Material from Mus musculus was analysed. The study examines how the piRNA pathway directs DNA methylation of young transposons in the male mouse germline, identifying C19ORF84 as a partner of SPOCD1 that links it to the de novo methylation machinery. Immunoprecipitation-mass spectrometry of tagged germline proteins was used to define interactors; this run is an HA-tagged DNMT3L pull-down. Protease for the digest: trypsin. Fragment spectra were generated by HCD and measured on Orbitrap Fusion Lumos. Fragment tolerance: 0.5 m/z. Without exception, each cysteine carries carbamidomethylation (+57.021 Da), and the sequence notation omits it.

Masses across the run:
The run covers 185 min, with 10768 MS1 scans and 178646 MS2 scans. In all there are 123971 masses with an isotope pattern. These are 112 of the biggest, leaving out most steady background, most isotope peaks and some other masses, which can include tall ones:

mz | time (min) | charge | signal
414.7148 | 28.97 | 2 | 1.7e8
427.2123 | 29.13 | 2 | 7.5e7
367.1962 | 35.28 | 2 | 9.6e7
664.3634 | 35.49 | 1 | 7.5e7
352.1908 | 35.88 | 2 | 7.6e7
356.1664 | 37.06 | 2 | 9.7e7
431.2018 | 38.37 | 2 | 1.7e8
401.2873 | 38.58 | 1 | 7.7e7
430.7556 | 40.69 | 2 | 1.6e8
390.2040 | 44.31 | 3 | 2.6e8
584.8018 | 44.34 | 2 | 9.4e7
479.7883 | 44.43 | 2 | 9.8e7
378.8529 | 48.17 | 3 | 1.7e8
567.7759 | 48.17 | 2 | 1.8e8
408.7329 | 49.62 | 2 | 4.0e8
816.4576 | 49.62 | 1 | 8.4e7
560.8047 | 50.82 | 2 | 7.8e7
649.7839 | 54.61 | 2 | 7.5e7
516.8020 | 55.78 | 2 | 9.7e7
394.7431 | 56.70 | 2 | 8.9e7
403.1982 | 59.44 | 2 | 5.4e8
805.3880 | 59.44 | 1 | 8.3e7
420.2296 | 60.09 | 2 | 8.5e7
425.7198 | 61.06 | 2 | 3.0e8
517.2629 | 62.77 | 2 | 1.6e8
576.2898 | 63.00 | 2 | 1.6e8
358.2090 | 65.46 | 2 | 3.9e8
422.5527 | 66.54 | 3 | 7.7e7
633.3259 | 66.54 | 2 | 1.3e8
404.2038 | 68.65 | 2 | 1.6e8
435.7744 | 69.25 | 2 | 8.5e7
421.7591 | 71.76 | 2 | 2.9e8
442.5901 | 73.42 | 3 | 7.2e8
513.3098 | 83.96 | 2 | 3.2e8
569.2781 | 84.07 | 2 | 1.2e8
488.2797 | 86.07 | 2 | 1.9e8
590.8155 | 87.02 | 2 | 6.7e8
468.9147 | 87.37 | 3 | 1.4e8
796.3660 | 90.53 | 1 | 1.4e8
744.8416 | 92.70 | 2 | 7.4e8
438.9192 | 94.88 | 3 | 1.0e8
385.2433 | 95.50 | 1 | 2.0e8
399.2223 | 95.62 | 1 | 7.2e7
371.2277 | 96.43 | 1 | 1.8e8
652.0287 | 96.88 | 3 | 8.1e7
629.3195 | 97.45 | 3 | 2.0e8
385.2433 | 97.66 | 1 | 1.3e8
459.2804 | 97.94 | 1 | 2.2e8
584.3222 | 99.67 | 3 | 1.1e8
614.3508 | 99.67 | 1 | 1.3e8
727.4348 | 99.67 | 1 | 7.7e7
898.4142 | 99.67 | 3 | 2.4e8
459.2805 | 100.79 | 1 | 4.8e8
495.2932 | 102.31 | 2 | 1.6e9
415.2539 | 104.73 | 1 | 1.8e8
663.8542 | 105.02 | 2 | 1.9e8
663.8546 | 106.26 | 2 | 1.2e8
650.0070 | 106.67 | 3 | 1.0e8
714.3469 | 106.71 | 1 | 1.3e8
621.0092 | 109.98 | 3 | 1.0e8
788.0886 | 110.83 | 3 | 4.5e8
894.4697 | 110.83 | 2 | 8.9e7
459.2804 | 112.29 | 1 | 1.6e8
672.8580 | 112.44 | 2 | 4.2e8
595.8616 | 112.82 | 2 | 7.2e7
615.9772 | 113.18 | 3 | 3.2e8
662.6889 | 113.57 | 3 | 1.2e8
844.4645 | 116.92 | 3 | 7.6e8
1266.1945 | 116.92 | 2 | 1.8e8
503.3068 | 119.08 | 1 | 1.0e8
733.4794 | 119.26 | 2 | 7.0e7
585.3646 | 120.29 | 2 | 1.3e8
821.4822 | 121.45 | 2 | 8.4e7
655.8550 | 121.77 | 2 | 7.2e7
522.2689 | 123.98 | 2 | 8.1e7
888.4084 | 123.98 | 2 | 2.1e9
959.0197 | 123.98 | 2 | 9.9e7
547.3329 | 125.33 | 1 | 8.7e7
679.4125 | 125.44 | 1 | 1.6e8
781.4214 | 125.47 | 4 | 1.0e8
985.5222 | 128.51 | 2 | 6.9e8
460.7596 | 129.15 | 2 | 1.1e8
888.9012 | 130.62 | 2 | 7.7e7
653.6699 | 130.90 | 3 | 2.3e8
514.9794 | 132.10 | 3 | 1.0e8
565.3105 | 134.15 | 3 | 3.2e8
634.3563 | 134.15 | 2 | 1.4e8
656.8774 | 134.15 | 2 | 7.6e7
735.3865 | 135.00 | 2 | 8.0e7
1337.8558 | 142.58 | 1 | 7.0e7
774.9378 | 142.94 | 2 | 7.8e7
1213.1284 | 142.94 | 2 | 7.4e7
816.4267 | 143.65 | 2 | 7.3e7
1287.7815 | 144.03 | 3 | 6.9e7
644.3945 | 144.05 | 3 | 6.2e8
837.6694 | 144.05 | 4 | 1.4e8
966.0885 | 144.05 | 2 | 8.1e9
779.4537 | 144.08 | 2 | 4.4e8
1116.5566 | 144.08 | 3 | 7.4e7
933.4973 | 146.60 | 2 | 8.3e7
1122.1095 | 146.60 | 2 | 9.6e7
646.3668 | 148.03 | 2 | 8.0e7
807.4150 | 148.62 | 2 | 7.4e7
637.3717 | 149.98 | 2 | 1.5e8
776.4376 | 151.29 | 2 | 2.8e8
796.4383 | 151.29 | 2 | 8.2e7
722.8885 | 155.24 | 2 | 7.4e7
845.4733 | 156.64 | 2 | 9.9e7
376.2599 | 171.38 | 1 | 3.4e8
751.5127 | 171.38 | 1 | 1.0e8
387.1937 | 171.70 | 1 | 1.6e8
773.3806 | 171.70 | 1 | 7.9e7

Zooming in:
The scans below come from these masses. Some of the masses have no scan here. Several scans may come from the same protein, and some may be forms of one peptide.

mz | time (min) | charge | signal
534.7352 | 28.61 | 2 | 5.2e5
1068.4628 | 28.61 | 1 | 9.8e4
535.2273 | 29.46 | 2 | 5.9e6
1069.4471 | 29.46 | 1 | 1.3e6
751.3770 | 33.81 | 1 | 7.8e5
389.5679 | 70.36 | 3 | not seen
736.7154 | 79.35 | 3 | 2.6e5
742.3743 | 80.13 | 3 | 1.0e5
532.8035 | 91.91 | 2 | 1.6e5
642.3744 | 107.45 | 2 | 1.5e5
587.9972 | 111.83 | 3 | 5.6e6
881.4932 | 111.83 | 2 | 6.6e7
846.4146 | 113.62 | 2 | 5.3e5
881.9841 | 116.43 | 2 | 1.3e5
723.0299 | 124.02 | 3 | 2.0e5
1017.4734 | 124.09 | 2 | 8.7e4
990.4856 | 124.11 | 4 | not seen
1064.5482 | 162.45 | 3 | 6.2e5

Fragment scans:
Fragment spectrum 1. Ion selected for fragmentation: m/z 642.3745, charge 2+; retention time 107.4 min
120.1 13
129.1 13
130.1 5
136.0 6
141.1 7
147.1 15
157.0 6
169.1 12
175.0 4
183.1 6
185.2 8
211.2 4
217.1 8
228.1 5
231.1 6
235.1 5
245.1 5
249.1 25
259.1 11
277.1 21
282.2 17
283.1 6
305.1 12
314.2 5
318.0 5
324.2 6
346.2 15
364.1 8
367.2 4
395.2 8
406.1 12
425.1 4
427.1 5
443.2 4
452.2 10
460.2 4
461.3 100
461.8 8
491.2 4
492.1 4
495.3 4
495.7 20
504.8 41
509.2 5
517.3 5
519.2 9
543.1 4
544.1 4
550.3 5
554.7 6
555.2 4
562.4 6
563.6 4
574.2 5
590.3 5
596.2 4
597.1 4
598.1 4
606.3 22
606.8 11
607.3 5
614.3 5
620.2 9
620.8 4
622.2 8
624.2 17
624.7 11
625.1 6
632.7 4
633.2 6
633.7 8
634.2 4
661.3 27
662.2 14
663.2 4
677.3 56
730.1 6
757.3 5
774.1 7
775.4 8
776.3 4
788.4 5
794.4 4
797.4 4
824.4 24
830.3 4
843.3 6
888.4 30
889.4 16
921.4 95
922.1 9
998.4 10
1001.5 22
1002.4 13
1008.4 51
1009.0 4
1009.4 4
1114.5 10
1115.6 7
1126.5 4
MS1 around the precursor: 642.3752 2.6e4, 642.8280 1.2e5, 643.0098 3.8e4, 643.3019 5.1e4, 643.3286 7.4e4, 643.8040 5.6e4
Match: none found

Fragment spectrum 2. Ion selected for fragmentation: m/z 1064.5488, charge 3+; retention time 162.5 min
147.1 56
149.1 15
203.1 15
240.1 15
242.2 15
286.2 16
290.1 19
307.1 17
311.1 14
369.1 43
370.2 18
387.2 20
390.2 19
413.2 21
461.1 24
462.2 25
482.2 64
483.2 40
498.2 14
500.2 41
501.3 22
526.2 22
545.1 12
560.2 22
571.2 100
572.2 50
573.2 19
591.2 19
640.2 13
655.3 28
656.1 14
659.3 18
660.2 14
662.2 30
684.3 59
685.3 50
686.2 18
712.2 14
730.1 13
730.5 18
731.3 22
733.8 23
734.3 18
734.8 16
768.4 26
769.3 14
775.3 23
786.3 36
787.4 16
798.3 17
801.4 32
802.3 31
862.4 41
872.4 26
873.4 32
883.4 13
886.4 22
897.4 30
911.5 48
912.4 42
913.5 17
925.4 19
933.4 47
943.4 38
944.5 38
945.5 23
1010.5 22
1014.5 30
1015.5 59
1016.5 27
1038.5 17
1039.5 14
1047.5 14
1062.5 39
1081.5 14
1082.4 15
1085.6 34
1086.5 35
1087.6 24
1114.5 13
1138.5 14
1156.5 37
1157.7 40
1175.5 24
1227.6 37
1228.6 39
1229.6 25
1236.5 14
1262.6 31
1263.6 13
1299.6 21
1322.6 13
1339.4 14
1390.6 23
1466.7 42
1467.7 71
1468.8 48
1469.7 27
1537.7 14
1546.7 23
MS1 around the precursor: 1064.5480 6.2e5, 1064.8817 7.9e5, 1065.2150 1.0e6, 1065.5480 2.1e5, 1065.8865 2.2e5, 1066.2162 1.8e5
Match: (ac)-ATATIALQVNGQQGGGSEPAAAAAAAAAAVVAAGDK
Reliability: 0.99
Assignments: 147.1 [y1 +K], 390.2 [y4 +AGD], 461.1 [y5 +A], 560.2 [y6 +V], 659.3 [y7 +V], 730.5 [y8 +A], 801.4 [y9 +A], 872.4 [y10 +A], 943.4 [y11 +A], 1014.5 [y12 +A], 1085.6 [y13 +A], 1156.5 [y14 +A], 1227.6 [y15 +A], 1466.7 [y18 +PAA], 733.8 [y18(2+)], 798.3 [y19(2+) +E], 387.2 [b4], 500.2 [b5 +I], 571.2 [b6 +A], 684.3 [b7 +L], 911.5 [b9 +QV], 1082.4 [b11 +NG], 925.4 [y11-H2O], 1138.5 [y14-H2O], 369.1 [b4-H2O], 482.2 [b5-H2O], 286.2 [b3 or b6(2+)], 572.2 [b6 13C]

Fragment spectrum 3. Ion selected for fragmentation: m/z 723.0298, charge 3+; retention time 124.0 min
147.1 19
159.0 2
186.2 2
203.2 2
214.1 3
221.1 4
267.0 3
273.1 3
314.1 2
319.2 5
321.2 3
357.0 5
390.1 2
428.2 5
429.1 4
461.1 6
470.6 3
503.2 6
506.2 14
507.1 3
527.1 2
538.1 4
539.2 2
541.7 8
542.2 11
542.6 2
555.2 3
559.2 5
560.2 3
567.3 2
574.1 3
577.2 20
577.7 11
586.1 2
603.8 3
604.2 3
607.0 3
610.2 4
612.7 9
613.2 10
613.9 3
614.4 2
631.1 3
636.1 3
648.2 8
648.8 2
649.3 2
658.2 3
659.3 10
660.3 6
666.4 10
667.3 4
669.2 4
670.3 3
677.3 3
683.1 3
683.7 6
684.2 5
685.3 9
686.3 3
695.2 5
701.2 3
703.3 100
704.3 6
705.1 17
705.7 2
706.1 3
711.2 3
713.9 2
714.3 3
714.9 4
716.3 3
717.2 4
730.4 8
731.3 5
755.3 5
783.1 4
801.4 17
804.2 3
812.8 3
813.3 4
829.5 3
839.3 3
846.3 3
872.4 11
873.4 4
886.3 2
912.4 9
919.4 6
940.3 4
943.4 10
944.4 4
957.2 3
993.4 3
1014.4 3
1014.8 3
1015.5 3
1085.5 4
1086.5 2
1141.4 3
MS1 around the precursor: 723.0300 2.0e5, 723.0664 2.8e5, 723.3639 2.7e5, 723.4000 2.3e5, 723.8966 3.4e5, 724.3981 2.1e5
Compared with scan 2, the neutral mass is about 1024.56 Da lighter. Recurring here: that scan's y4, y5, y7, y8, y9, y10, y11 and y13.
Match: GQQGGGSEPAAAAAAAAAAVVAAGDK
Reliability: 0.99
Assignments: 147.1 [y1 +K], 319.2 [y3 +GD], 390.1 [y4 +A], 461.1 [y5 +A], 659.3 [y7 +VV], 730.4 [y8 +A], 801.4 [y9 +A], 872.4 [y10 +A], 943.4 [y11 +A], 1085.5 [y13 +AA], 685.3 [y17(2+)], 314.1 [b3 +GQQ], 428.2 [b5 +GG], 701.2 [b8 +GSE], 940.3 [b11 +PAA], 506.2 [b12(2+) +A], 577.2 [b14(2+) +AA], 613.2 [b15(2+) +A], 912.4 [a11], 542.2 [y6-H2O or b13(2+)], 731.3 [y8 13C], 873.4 [y10 13C], 944.4 [y11 13C], 1086.5 [y13 13C]

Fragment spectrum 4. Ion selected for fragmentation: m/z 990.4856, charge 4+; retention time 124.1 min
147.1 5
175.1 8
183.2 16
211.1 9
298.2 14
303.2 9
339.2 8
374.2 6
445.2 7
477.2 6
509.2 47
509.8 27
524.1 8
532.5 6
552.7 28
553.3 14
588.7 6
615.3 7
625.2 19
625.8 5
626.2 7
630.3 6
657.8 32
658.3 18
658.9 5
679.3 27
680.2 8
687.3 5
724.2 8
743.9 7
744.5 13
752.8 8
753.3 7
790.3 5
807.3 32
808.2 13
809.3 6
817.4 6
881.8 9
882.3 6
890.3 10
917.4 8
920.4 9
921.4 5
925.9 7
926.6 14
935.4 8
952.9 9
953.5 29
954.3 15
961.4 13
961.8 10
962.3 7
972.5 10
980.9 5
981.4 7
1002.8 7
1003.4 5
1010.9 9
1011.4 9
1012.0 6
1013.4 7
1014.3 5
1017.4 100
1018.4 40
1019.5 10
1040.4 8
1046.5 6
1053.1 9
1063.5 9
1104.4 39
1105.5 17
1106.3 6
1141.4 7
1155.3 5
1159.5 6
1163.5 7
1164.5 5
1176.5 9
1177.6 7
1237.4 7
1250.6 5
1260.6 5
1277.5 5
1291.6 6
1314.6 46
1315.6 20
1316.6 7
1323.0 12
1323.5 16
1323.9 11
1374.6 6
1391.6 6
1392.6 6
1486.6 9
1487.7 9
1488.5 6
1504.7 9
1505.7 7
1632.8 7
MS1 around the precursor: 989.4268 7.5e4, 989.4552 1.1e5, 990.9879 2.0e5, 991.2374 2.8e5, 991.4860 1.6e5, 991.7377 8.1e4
Match: QTIAHQQQQLTNLQMAAVTM(diox)GFGDPLSPLQSM(ox)AAQR
Reliability: 0.65
Could also be: QTIAHQQQQLTNLQM(diox)AAVTMGFGDPLSPLQSM(ox)AAQR (prob. 0.20)
The fragments leave the site open.
Assignments, assuming the first: 175.1 [y1 +R], 303.2 [y2 +Q], 374.2 [y3 +A], 445.2 [y4 +A], 807.3 [y7 +QSM(ox)], 920.4 [y8 +L], 1017.4 [y9 +P], 509.2 [y9(2+)], 1104.4 [y10 +S], 552.7 [y10(2+)], 1314.6 [y12 +PL], 657.8 [y12(2+)], 1486.6 [y14 +GD], 935.4 [b8], 1176.5 [b10 +QL], 588.7 [b10(2+)], 1391.6 [b12 +TN], 1504.7 [b13 +L], 752.8 [b13(2+)], 1632.8 [b14 +Q], 953.5 [b17(2+) +MAA], 1163.5 [b21(2+)], 1323.5 [b24(2+) +FGD], 917.4 [b8-H2O], 1046.5 [b9-NH3], 1159.5 [b10-NH3], 1260.6 [b11-NH3], 1374.6 [b12-NH3], 679.3 [y6 or b6], 1063.5 [b9 or y20(2+)], 808.2 [y7 13C], 921.4 [y8 13C], 1018.4 [y9 13C], 1105.5 [y10 13C], 1177.6 [b10 13C], 1315.6 [y12 13C], 1392.6 [b12 13C], 1505.7 [b13 13C]

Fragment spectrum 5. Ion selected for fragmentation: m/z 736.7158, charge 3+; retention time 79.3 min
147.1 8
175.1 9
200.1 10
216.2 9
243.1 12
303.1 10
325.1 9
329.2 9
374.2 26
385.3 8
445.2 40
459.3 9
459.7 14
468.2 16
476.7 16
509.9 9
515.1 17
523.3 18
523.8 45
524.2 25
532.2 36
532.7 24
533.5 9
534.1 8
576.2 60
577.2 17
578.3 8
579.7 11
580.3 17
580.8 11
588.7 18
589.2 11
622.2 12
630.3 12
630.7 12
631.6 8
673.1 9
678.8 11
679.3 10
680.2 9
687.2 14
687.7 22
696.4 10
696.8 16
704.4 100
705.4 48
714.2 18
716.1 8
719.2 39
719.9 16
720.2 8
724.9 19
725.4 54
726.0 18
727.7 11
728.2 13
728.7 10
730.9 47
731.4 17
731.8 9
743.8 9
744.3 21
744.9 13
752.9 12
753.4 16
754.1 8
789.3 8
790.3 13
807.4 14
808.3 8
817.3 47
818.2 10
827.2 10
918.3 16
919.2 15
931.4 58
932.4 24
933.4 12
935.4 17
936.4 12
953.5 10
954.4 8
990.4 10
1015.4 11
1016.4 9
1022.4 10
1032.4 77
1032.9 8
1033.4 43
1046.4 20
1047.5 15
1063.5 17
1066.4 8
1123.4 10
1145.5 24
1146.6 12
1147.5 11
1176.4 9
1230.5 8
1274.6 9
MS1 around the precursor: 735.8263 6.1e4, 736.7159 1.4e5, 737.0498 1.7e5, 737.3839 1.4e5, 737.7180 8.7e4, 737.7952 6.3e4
Match: QTIAHQQQQLTNLQMAAQR
Reliability: 0.99
Assignments: 175.1 [y1 +R], 303.1 [y2 +Q], 374.2 [y3 +A], 445.2 [y4 +A], 576.2 [y5 +M], 704.4 [y6 +Q], 817.3 [y7 +L], 931.4 [y8 +N], 1032.4 [y9 +T], 1145.5 [y10 +L], 679.3 [b6], 807.4 [b7 +Q], 935.4 [b8 +Q], 468.2 [b8(2+)], 1063.5 [b9 +Q], 532.2 [b9(2+)], 588.7 [b10(2+) +L], 696.8 [b12(2+) +TN], 752.9 [b13(2+) +L], 953.5 [b17(2+)], 325.1 [b3-H2O], 790.3 [b7-NH3], 523.3 [a5 or b9-H2O(2+)], 918.3 [b8-NH3 or b16(2+)], 730.9 [precursor-H2O(3+)], 577.2 [y5 13C], 705.4 [y6 13C], 808.3 [b7 13C], 818.2 [y7 13C], 932.4 [y8 13C], 936.4 [b8 13C], 1146.6 [y10 13C]

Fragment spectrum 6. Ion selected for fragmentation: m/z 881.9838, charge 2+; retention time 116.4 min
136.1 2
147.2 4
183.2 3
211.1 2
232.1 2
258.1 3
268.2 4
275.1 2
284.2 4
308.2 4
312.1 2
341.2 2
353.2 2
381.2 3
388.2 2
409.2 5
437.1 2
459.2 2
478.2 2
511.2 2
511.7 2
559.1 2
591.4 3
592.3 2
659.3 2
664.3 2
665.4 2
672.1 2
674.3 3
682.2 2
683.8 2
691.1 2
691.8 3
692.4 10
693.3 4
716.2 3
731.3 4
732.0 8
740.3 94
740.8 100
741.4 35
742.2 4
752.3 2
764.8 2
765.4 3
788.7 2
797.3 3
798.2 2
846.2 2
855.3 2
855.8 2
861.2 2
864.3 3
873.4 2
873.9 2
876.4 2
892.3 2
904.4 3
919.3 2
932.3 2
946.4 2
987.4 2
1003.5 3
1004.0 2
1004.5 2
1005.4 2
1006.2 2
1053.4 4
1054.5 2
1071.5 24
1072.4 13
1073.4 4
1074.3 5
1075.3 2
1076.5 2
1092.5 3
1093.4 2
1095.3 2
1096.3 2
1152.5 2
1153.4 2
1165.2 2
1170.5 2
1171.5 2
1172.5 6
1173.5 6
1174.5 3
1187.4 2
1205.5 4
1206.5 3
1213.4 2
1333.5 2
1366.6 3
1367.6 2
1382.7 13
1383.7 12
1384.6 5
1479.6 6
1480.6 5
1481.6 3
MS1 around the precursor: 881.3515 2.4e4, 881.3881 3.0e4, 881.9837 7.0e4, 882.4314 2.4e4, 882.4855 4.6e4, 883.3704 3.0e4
Match: LGLPPLTPEQ(deam)QEALQK
Reliability: 0.75
Could also be: LGLPPLTPEQQ(deam)EALQK (prob. 0.20)
The fragments leave the site open.
Assignments, assuming the first: 147.2 [y1 +K], 275.1 [y2 +Q], 388.2 [y3 +L], 716.2 [y6 +QEA], 1071.5 [y9 +PEQ(deam)], 1172.5 [y10 +T], 1382.7 [y12 +PL], 691.8 [y12(2+)], 1479.6 [y13 +P], 740.8 [y13(2+)], 284.2 [b3 +LGL], 381.2 [b4 +P], 591.4 [b6 +PL], 692.4 [b7 +T], 258.1 [y2-NH3], 674.3 [b7-H2O], 353.2 [a4], 664.3 [a7], 592.3 [b6 13C], 693.3 [b7 13C], 1072.4 [y9 13C], 1383.7 [y12 13C], 1480.6 [y13 13C]

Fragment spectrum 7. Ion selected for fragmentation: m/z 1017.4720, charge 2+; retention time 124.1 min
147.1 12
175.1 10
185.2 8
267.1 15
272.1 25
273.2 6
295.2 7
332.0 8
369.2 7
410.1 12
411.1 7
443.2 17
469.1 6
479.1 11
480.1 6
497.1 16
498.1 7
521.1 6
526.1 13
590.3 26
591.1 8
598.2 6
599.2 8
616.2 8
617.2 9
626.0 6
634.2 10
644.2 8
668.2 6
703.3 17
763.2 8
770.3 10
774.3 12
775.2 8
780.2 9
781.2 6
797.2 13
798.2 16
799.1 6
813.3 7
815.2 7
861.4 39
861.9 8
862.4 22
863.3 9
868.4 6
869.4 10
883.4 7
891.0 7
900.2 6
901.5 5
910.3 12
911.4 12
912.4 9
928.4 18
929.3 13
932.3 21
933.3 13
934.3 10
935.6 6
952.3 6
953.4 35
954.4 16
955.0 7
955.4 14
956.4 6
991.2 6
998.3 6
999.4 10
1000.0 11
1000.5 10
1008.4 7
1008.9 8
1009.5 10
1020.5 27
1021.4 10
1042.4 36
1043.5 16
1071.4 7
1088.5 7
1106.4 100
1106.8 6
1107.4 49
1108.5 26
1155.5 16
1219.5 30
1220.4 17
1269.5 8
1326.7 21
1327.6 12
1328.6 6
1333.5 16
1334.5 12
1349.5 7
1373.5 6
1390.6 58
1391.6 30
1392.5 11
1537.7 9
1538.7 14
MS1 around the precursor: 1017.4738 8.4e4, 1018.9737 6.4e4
Match: FFDSFGNLSSASAIM(ox)GNPR
Reliability: 0.99
Assignments: 175.1 [y1 +R], 272.1 [y2 +P], 443.2 [y4 +GN], 590.3 [y5 +M(ox)], 703.3 [y6 +I], 774.3 [y7 +A], 861.4 [y8 +S], 932.3 [y9 +A], 1106.4 [y11 +SS], 1219.5 [y12 +L], 1333.5 [y13 +N], 1390.6 [y14 +G], 1537.7 [y15 +F], 295.2 [b2 +FF], 410.1 [b3 +D], 497.1 [b4 +S], 644.2 [b5 +F], 815.2 [b7 +GN], 928.4 [b8 +L], 369.2 [y3-NH3], 1088.5 [y11-H2O], 1373.5 [y14-NH3], 479.1 [b4-H2O], 797.2 [b7-H2O], 798.2 [b7-NH3], 910.3 [b8-H2O], 911.4 [b8-NH3], 998.3 [b9-NH3], 1155.5 [b11-H2O], 267.1 [a2], 469.1 [a4], 616.2 [a5], 1008.4 [precursor-H2O(2+)], 498.1 [b4 13C], 591.1 [y5 13C], 775.2 [y7 13C], 799.1 [b7-NH3 13C], 912.4 [b8-NH3 13C], 929.3 [b8 13C], 933.3 [y9 13C], 1220.4 [y12 13C], 1334.5 [y13 13C], 1391.6 [y14 13C]

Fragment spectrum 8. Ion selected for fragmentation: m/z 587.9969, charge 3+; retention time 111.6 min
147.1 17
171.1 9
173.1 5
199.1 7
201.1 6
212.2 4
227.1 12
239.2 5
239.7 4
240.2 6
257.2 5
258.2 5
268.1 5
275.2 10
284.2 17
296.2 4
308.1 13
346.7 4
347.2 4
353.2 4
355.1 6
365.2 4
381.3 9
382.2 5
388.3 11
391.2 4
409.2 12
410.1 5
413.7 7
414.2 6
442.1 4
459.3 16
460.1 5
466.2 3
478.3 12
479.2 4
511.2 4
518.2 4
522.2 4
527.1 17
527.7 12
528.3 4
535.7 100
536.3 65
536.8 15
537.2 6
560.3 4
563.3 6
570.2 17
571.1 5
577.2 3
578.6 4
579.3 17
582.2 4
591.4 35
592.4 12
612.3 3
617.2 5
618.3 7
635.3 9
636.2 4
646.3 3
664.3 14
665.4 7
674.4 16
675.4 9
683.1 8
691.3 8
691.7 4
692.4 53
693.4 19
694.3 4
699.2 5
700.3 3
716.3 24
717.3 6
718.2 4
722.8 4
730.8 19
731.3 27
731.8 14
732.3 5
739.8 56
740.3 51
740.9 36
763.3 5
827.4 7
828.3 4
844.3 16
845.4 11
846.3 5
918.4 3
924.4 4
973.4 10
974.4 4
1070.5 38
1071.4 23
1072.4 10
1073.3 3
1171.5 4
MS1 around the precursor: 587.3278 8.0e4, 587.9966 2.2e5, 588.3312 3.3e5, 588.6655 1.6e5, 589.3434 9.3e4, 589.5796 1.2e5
Match: LGLPPLTPEQQEALQK
Reliability: 0.99
Assignments: 147.1 [y1 +K], 275.2 [y2 +Q], 388.3 [y3 +L], 459.3 [y4 +A], 716.3 [y6 +QE], 844.3 [y7 +Q], 973.4 [y8 +E], 1070.5 [y9 +P], 535.7 [y9(2+)], 1171.5 [y10 +T], 691.3 [y12(2+) +PL], 739.8 [y13(2+) +P], 171.1 [b2 +LG], 284.2 [b3 +L], 381.3 [b4 +P], 478.3 [b5 +P], 591.4 [b6 +L], 692.4 [b7 +T], 918.4 [b9 +PE], 257.2 [y2-H2O], 570.2 [y5-H2O], 827.4 [y7-NH3], 674.4 [b7-H2O], 460.1 [y4 13C], 479.2 [b5 13C], 571.1 [y5-H2O 13C], 592.4 [b6 13C], 693.4 [b7 13C], 717.3 [y6 13C], 828.3 [y7-NH3 13C], 845.4 [y7 13C], 974.4 [y8 13C], 1071.4 [y9 13C]

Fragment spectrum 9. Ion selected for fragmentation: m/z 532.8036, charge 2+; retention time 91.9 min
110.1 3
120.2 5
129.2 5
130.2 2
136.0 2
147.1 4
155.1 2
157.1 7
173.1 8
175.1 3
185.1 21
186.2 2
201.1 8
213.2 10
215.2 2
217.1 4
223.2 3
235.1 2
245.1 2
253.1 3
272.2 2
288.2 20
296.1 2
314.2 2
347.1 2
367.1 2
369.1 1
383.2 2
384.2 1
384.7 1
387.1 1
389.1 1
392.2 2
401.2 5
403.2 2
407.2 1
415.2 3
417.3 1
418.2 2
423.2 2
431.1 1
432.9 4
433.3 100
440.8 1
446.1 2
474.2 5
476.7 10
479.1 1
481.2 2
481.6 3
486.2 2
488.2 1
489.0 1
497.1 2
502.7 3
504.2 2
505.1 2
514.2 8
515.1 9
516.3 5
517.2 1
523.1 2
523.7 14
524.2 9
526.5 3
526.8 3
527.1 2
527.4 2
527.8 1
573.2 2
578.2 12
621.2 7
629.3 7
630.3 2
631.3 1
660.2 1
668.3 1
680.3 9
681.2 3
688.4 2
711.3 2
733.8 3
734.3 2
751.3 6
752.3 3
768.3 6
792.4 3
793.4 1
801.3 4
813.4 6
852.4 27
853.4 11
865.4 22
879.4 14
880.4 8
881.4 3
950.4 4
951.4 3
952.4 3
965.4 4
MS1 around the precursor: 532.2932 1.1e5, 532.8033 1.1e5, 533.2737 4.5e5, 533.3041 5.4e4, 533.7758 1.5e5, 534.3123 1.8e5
Match: VLTAFGESIK
Reliability: 0.99
Assignments: 147.1 [y1 +K], 680.3 [y6], 751.3 [y7 +A], 852.4 [y8 +T], 965.4 [y9 +L], 213.2 [b2 +VL], 314.2 [b3 +T], 129.2 [y1-H2O], 514.2 [b5-H2O], 185.1 [a2], 523.7 [precursor-H2O(2+)], 120.2 [immonium F], 681.2 [y6 13C], 752.3 [y7 13C], 853.4 [y8 13C]

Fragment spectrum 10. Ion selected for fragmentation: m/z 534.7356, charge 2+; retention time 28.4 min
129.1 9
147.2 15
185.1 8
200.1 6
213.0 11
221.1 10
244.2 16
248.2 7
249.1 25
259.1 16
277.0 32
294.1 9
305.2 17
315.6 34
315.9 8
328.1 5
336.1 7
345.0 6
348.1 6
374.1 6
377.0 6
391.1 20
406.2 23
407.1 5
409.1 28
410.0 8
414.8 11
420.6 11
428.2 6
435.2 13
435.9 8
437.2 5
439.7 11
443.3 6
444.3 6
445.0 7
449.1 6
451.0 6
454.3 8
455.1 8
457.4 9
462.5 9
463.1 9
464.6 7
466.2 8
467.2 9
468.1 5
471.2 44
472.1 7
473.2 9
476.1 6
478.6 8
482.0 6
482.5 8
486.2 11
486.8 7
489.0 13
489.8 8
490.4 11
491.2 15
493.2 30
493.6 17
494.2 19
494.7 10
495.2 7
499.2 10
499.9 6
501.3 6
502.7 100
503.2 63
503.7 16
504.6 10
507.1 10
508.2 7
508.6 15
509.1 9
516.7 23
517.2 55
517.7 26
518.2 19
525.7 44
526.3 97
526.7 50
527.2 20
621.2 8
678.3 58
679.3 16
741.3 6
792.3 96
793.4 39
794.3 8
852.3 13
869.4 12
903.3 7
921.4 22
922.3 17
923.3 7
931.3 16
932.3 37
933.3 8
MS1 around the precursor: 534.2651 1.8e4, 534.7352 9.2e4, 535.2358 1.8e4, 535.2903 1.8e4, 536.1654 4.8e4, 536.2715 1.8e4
Match: M(ox)ENGQSTGTK
Reliability: 0.99
Assignments: 147.2 [y1 +K], 248.2 [y2 +T], 305.2 [y3 +G], 406.2 [y4 +T], 493.2 [y5 +S], 621.2 [y6 +Q], 678.3 [y7 +G], 792.3 [y8 +N], 921.4 [y9 +E], 277.0 [b2 +M(ox)E], 391.1 [b3 +N], 129.1 [y1-H2O], 476.1 [y5-NH3], 903.3 [y9-H2O], 259.1 [b2-H2O], 374.1 [b3-NH3], 249.1 [a2], 525.7 [precursor-H2O(2+)], 407.1 [y4 13C], 679.3 [y7 13C], 793.4 [y8 13C]

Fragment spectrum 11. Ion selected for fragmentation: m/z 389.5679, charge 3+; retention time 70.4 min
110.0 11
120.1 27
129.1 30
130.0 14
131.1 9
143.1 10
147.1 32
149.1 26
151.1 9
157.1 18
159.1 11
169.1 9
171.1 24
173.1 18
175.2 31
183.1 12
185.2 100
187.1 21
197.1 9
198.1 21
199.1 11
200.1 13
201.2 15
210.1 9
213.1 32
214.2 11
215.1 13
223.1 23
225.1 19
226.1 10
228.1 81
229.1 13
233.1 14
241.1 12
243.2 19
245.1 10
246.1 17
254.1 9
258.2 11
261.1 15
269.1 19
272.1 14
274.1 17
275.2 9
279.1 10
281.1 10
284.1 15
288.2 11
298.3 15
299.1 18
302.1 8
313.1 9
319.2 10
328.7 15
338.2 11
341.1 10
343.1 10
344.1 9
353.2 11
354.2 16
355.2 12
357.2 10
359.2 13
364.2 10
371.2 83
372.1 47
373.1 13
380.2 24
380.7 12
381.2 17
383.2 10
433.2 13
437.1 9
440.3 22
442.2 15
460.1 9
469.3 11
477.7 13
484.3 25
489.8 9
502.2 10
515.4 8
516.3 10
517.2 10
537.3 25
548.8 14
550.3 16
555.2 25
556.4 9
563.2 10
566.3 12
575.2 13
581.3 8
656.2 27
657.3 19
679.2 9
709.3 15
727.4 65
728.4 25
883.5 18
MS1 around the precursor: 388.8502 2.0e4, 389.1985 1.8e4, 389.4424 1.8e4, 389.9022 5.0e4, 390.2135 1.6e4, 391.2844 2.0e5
Match: LVAGVATALSHK
Reliability: 0.99
Assignments: 147.1 [y1 +K], 284.1 [y2 +H], 371.2 [y3 +S], 484.3 [y4 +L], 555.2 [y5 +A], 656.2 [y6 +T], 328.7 [y6(2+)], 727.4 [y7 +A], 364.2 [y7(2+)], 477.7 [y10(2+) +AGV], 213.1 [b2 +LV], 341.1 [b4 +AG], 440.3 [b5 +V], 129.1 [y1-H2O], 353.2 [y3-H2O], 354.2 [y3-NH3], 537.3 [y5-H2O], 185.2 [a2], 442.2 [y9(2+) or b10(2+)], 883.5 [y9 or b10], 110.0 [immonium H], 556.4 [y5 13C], 728.4 [y7 13C]

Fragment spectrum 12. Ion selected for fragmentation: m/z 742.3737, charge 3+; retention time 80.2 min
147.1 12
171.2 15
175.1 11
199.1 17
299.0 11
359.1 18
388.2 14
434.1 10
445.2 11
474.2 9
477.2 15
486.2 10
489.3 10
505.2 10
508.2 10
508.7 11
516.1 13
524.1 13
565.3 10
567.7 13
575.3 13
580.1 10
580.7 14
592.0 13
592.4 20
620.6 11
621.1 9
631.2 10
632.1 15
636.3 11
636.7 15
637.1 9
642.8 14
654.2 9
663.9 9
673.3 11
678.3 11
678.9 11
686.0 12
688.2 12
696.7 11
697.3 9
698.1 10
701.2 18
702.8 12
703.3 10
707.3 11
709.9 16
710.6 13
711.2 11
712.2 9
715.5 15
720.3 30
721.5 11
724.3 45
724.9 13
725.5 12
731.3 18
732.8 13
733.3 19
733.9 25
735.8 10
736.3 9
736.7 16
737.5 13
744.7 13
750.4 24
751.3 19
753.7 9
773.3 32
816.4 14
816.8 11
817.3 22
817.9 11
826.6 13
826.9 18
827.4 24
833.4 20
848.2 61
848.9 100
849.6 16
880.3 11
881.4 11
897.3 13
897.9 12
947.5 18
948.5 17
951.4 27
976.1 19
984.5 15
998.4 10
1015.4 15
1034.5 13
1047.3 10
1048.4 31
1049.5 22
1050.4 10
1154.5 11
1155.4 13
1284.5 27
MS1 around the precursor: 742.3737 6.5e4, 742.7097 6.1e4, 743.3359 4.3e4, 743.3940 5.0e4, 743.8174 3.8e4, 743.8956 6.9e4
Match: Q(deam)TIAHQQQQLTNLQM(ox)AAQR
Reliability: 0.25
Could also be: QTIAHQQQQ(deam)LTNLQM(ox)AAQR (prob. 0.25); QTIAHQQQ(deam)QLTNLQM(ox)AAQR (prob. 0.20); QTIAHQQ(deam)QQLTNLQM(ox)AAQR (prob. 0.10)
The fragments leave the site open.
Assignments, assuming the first: 175.1 [y1 +R], 445.2 [y4 +AAQ], 592.4 [y5 +M(ox)], 720.3 [y6 +Q], 833.4 [y7 +L], 947.5 [y8 +N], 773.3 [y13(2+)], 696.7 [b12(2+)], 703.3 [y6-NH3], 816.4 [y7-NH3], 1048.4 [y9 or y18(2+)]

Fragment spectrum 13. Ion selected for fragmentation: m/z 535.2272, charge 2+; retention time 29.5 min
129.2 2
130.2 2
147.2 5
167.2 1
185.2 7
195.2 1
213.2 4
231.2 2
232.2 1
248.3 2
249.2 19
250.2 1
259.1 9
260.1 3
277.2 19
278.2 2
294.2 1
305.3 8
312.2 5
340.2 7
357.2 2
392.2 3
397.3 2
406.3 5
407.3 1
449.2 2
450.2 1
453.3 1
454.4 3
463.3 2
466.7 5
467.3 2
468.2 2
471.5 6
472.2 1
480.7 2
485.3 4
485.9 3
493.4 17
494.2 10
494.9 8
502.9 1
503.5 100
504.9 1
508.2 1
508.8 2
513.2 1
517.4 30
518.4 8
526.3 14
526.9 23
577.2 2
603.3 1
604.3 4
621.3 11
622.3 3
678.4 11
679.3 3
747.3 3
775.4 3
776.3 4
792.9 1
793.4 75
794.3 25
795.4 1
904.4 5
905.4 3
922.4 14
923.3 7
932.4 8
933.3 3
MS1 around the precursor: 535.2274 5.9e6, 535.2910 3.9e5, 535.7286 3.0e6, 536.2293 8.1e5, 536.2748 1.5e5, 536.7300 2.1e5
Against scan 10, this peptide measures about 0.98 Da heavier. The peaks in common include that scan's b2, y1, y2, y3, y4, y5, y6 and y7.
Match: M(ox)EN(deam)GQSTGTK
Reliability: 0.99
Assignments: 147.2 [y1 +K], 248.3 [y2 +T], 305.3 [y3 +G], 406.3 [y4 +T], 493.4 [y5 +S], 621.3 [y6 +Q], 678.4 [y7 +G], 793.4 [y8 +N(deam)], 922.4 [y9 +E], 277.2 [b2 +M(ox)E], 392.2 [b3 +N(deam)], 449.2 [b4 +G], 577.2 [b5 +Q], 923.3 [b9], 604.3 [y6-NH3], 775.4 [y8-H2O], 776.3 [y8-NH3], 904.4 [y9-H2O], 259.1 [b2-H2O], 747.3 [b7-H2O], 249.2 [a2], 526.3 [precursor-H2O(2+)], 407.3 [y4 13C], 622.3 [y6 13C], 679.3 [y7 13C], 794.3 [y8 13C]

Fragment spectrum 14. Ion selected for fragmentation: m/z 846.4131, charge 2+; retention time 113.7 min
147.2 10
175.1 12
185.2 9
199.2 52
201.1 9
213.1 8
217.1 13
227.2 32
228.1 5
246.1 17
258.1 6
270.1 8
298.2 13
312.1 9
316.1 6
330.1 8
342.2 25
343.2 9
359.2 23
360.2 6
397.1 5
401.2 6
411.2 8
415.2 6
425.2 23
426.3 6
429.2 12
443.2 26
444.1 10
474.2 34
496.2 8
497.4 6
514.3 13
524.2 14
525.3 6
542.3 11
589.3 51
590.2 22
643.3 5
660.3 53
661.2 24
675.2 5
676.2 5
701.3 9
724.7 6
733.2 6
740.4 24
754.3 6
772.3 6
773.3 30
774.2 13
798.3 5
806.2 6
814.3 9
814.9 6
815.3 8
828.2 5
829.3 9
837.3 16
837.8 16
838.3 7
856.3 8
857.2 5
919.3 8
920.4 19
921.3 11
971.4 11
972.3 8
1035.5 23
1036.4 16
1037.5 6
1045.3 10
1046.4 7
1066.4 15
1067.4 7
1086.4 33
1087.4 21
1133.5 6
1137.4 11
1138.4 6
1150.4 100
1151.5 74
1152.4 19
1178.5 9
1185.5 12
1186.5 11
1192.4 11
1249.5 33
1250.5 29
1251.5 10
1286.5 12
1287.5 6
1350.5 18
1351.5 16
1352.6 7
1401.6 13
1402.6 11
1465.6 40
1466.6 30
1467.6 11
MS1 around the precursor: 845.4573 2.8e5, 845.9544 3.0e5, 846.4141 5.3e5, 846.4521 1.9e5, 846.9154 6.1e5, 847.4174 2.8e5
Match: LLDTVDDM(ox)LAN(deam)DIAR
Reliability: 0.98
Assignments: 175.1 [y1 +R], 246.1 [y2 +A], 359.2 [y3 +I], 474.2 [y4 +D], 589.3 [y5 +N(deam)], 660.3 [y6 +A], 773.3 [y7 +L], 920.4 [y8 +M(ox)], 1035.5 [y9 +D], 1150.4 [y10 +D], 1249.5 [y11 +V], 1350.5 [y12 +T], 1465.6 [y13 +D], 227.2 [b2 +LL], 342.2 [b3 +D], 443.2 [b4 +T], 542.3 [b5 +V], 772.3 [b7 +DD], 919.3 [b8 +M(ox)], 643.3 [y6-NH3], 1133.5 [y10-NH3], 425.2 [b4-H2O], 524.2 [b5-H2O], 754.3 [b7-H2O], 199.2 [a2], 415.2 [a4], 514.3 [a5], 837.3 [precursor-H2O(2+)], 360.2 [y3 13C], 426.3 [b4-H2O 13C], 444.1 [b4 13C], 590.2 [y5 13C], 661.2 [y6 13C], 774.2 [y7 13C], 921.3 [y8 13C], 1036.4 [y9 13C], 1151.5 [y10 13C], 1250.5 [y11 13C], 1351.5 [y12 13C], 1466.6 [y13 13C]

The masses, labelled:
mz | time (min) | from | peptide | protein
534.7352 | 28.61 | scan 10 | M(ox)ENGQSTGTK | Puf60
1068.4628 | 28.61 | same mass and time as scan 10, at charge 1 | M(ox)ENGQSTGTK | Puf60
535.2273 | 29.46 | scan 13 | M(ox)EN(deam)GQSTGTK | Puf60
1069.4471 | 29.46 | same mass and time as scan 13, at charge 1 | M(ox)EN(deam)GQSTGTK | Puf60
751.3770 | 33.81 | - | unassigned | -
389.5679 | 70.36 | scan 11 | LVAGVATALSHK | Hbb-y (or a close relative)
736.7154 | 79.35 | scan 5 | QTIAHQQQQLTNLQMAAQR | a variant or close relative of Puf60
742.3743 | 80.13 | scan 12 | Q(deam)TIAHQQQQLTNLQM(ox)AAQR (only a guess) | a variant or close relative of Puf60, if the peptide is right
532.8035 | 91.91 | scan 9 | VLTAFGESIK | Hbb-y (or a close relative)
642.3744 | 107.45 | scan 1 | unassigned | -
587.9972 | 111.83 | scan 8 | LGLPPLTPEQQEALQK | Puf60
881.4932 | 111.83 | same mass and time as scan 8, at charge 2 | LGLPPLTPEQQEALQK | Puf60
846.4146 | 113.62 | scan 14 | LLDTVDDM(ox)LAN(deam)DIAR | Ehd1
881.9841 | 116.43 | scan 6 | LGLPPLTPEQ(deam)QEALQK (site uncertain) | Puf60
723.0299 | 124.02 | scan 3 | GQQGGGSEPAAAAAAAAAAVVAAGDK | Puf60
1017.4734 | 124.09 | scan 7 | FFDSFGNLSSASAIM(ox)GNPR | Hbb-y (or a close relative)
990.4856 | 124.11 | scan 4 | QTIAHQQQQLTNLQMAAVTM(diox)GFGDPLSPLQSM(ox)AAQR (site uncertain) | Puf60
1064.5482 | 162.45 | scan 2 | (ac)-ATATIALQVNGQQGGGSEPAAAAAAAAAAVVAAGDK | Puf60

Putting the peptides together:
- Scans 2, 3, 4, 5, 6, 8, 10 and 13: 6 peptides of Poly(U)-binding-splicing factor PUF60 (Puf60, Q3UEB3) or of its close relatives. Scan 12 may belong here too.
- Scans 7, 9 and 11: 3 peptides of Hemoglobin subunit epsilon-Y2 (Hbb-y, P02104). These scans cover residues 42-60, 68-77 and 134-145 of its 147 residues.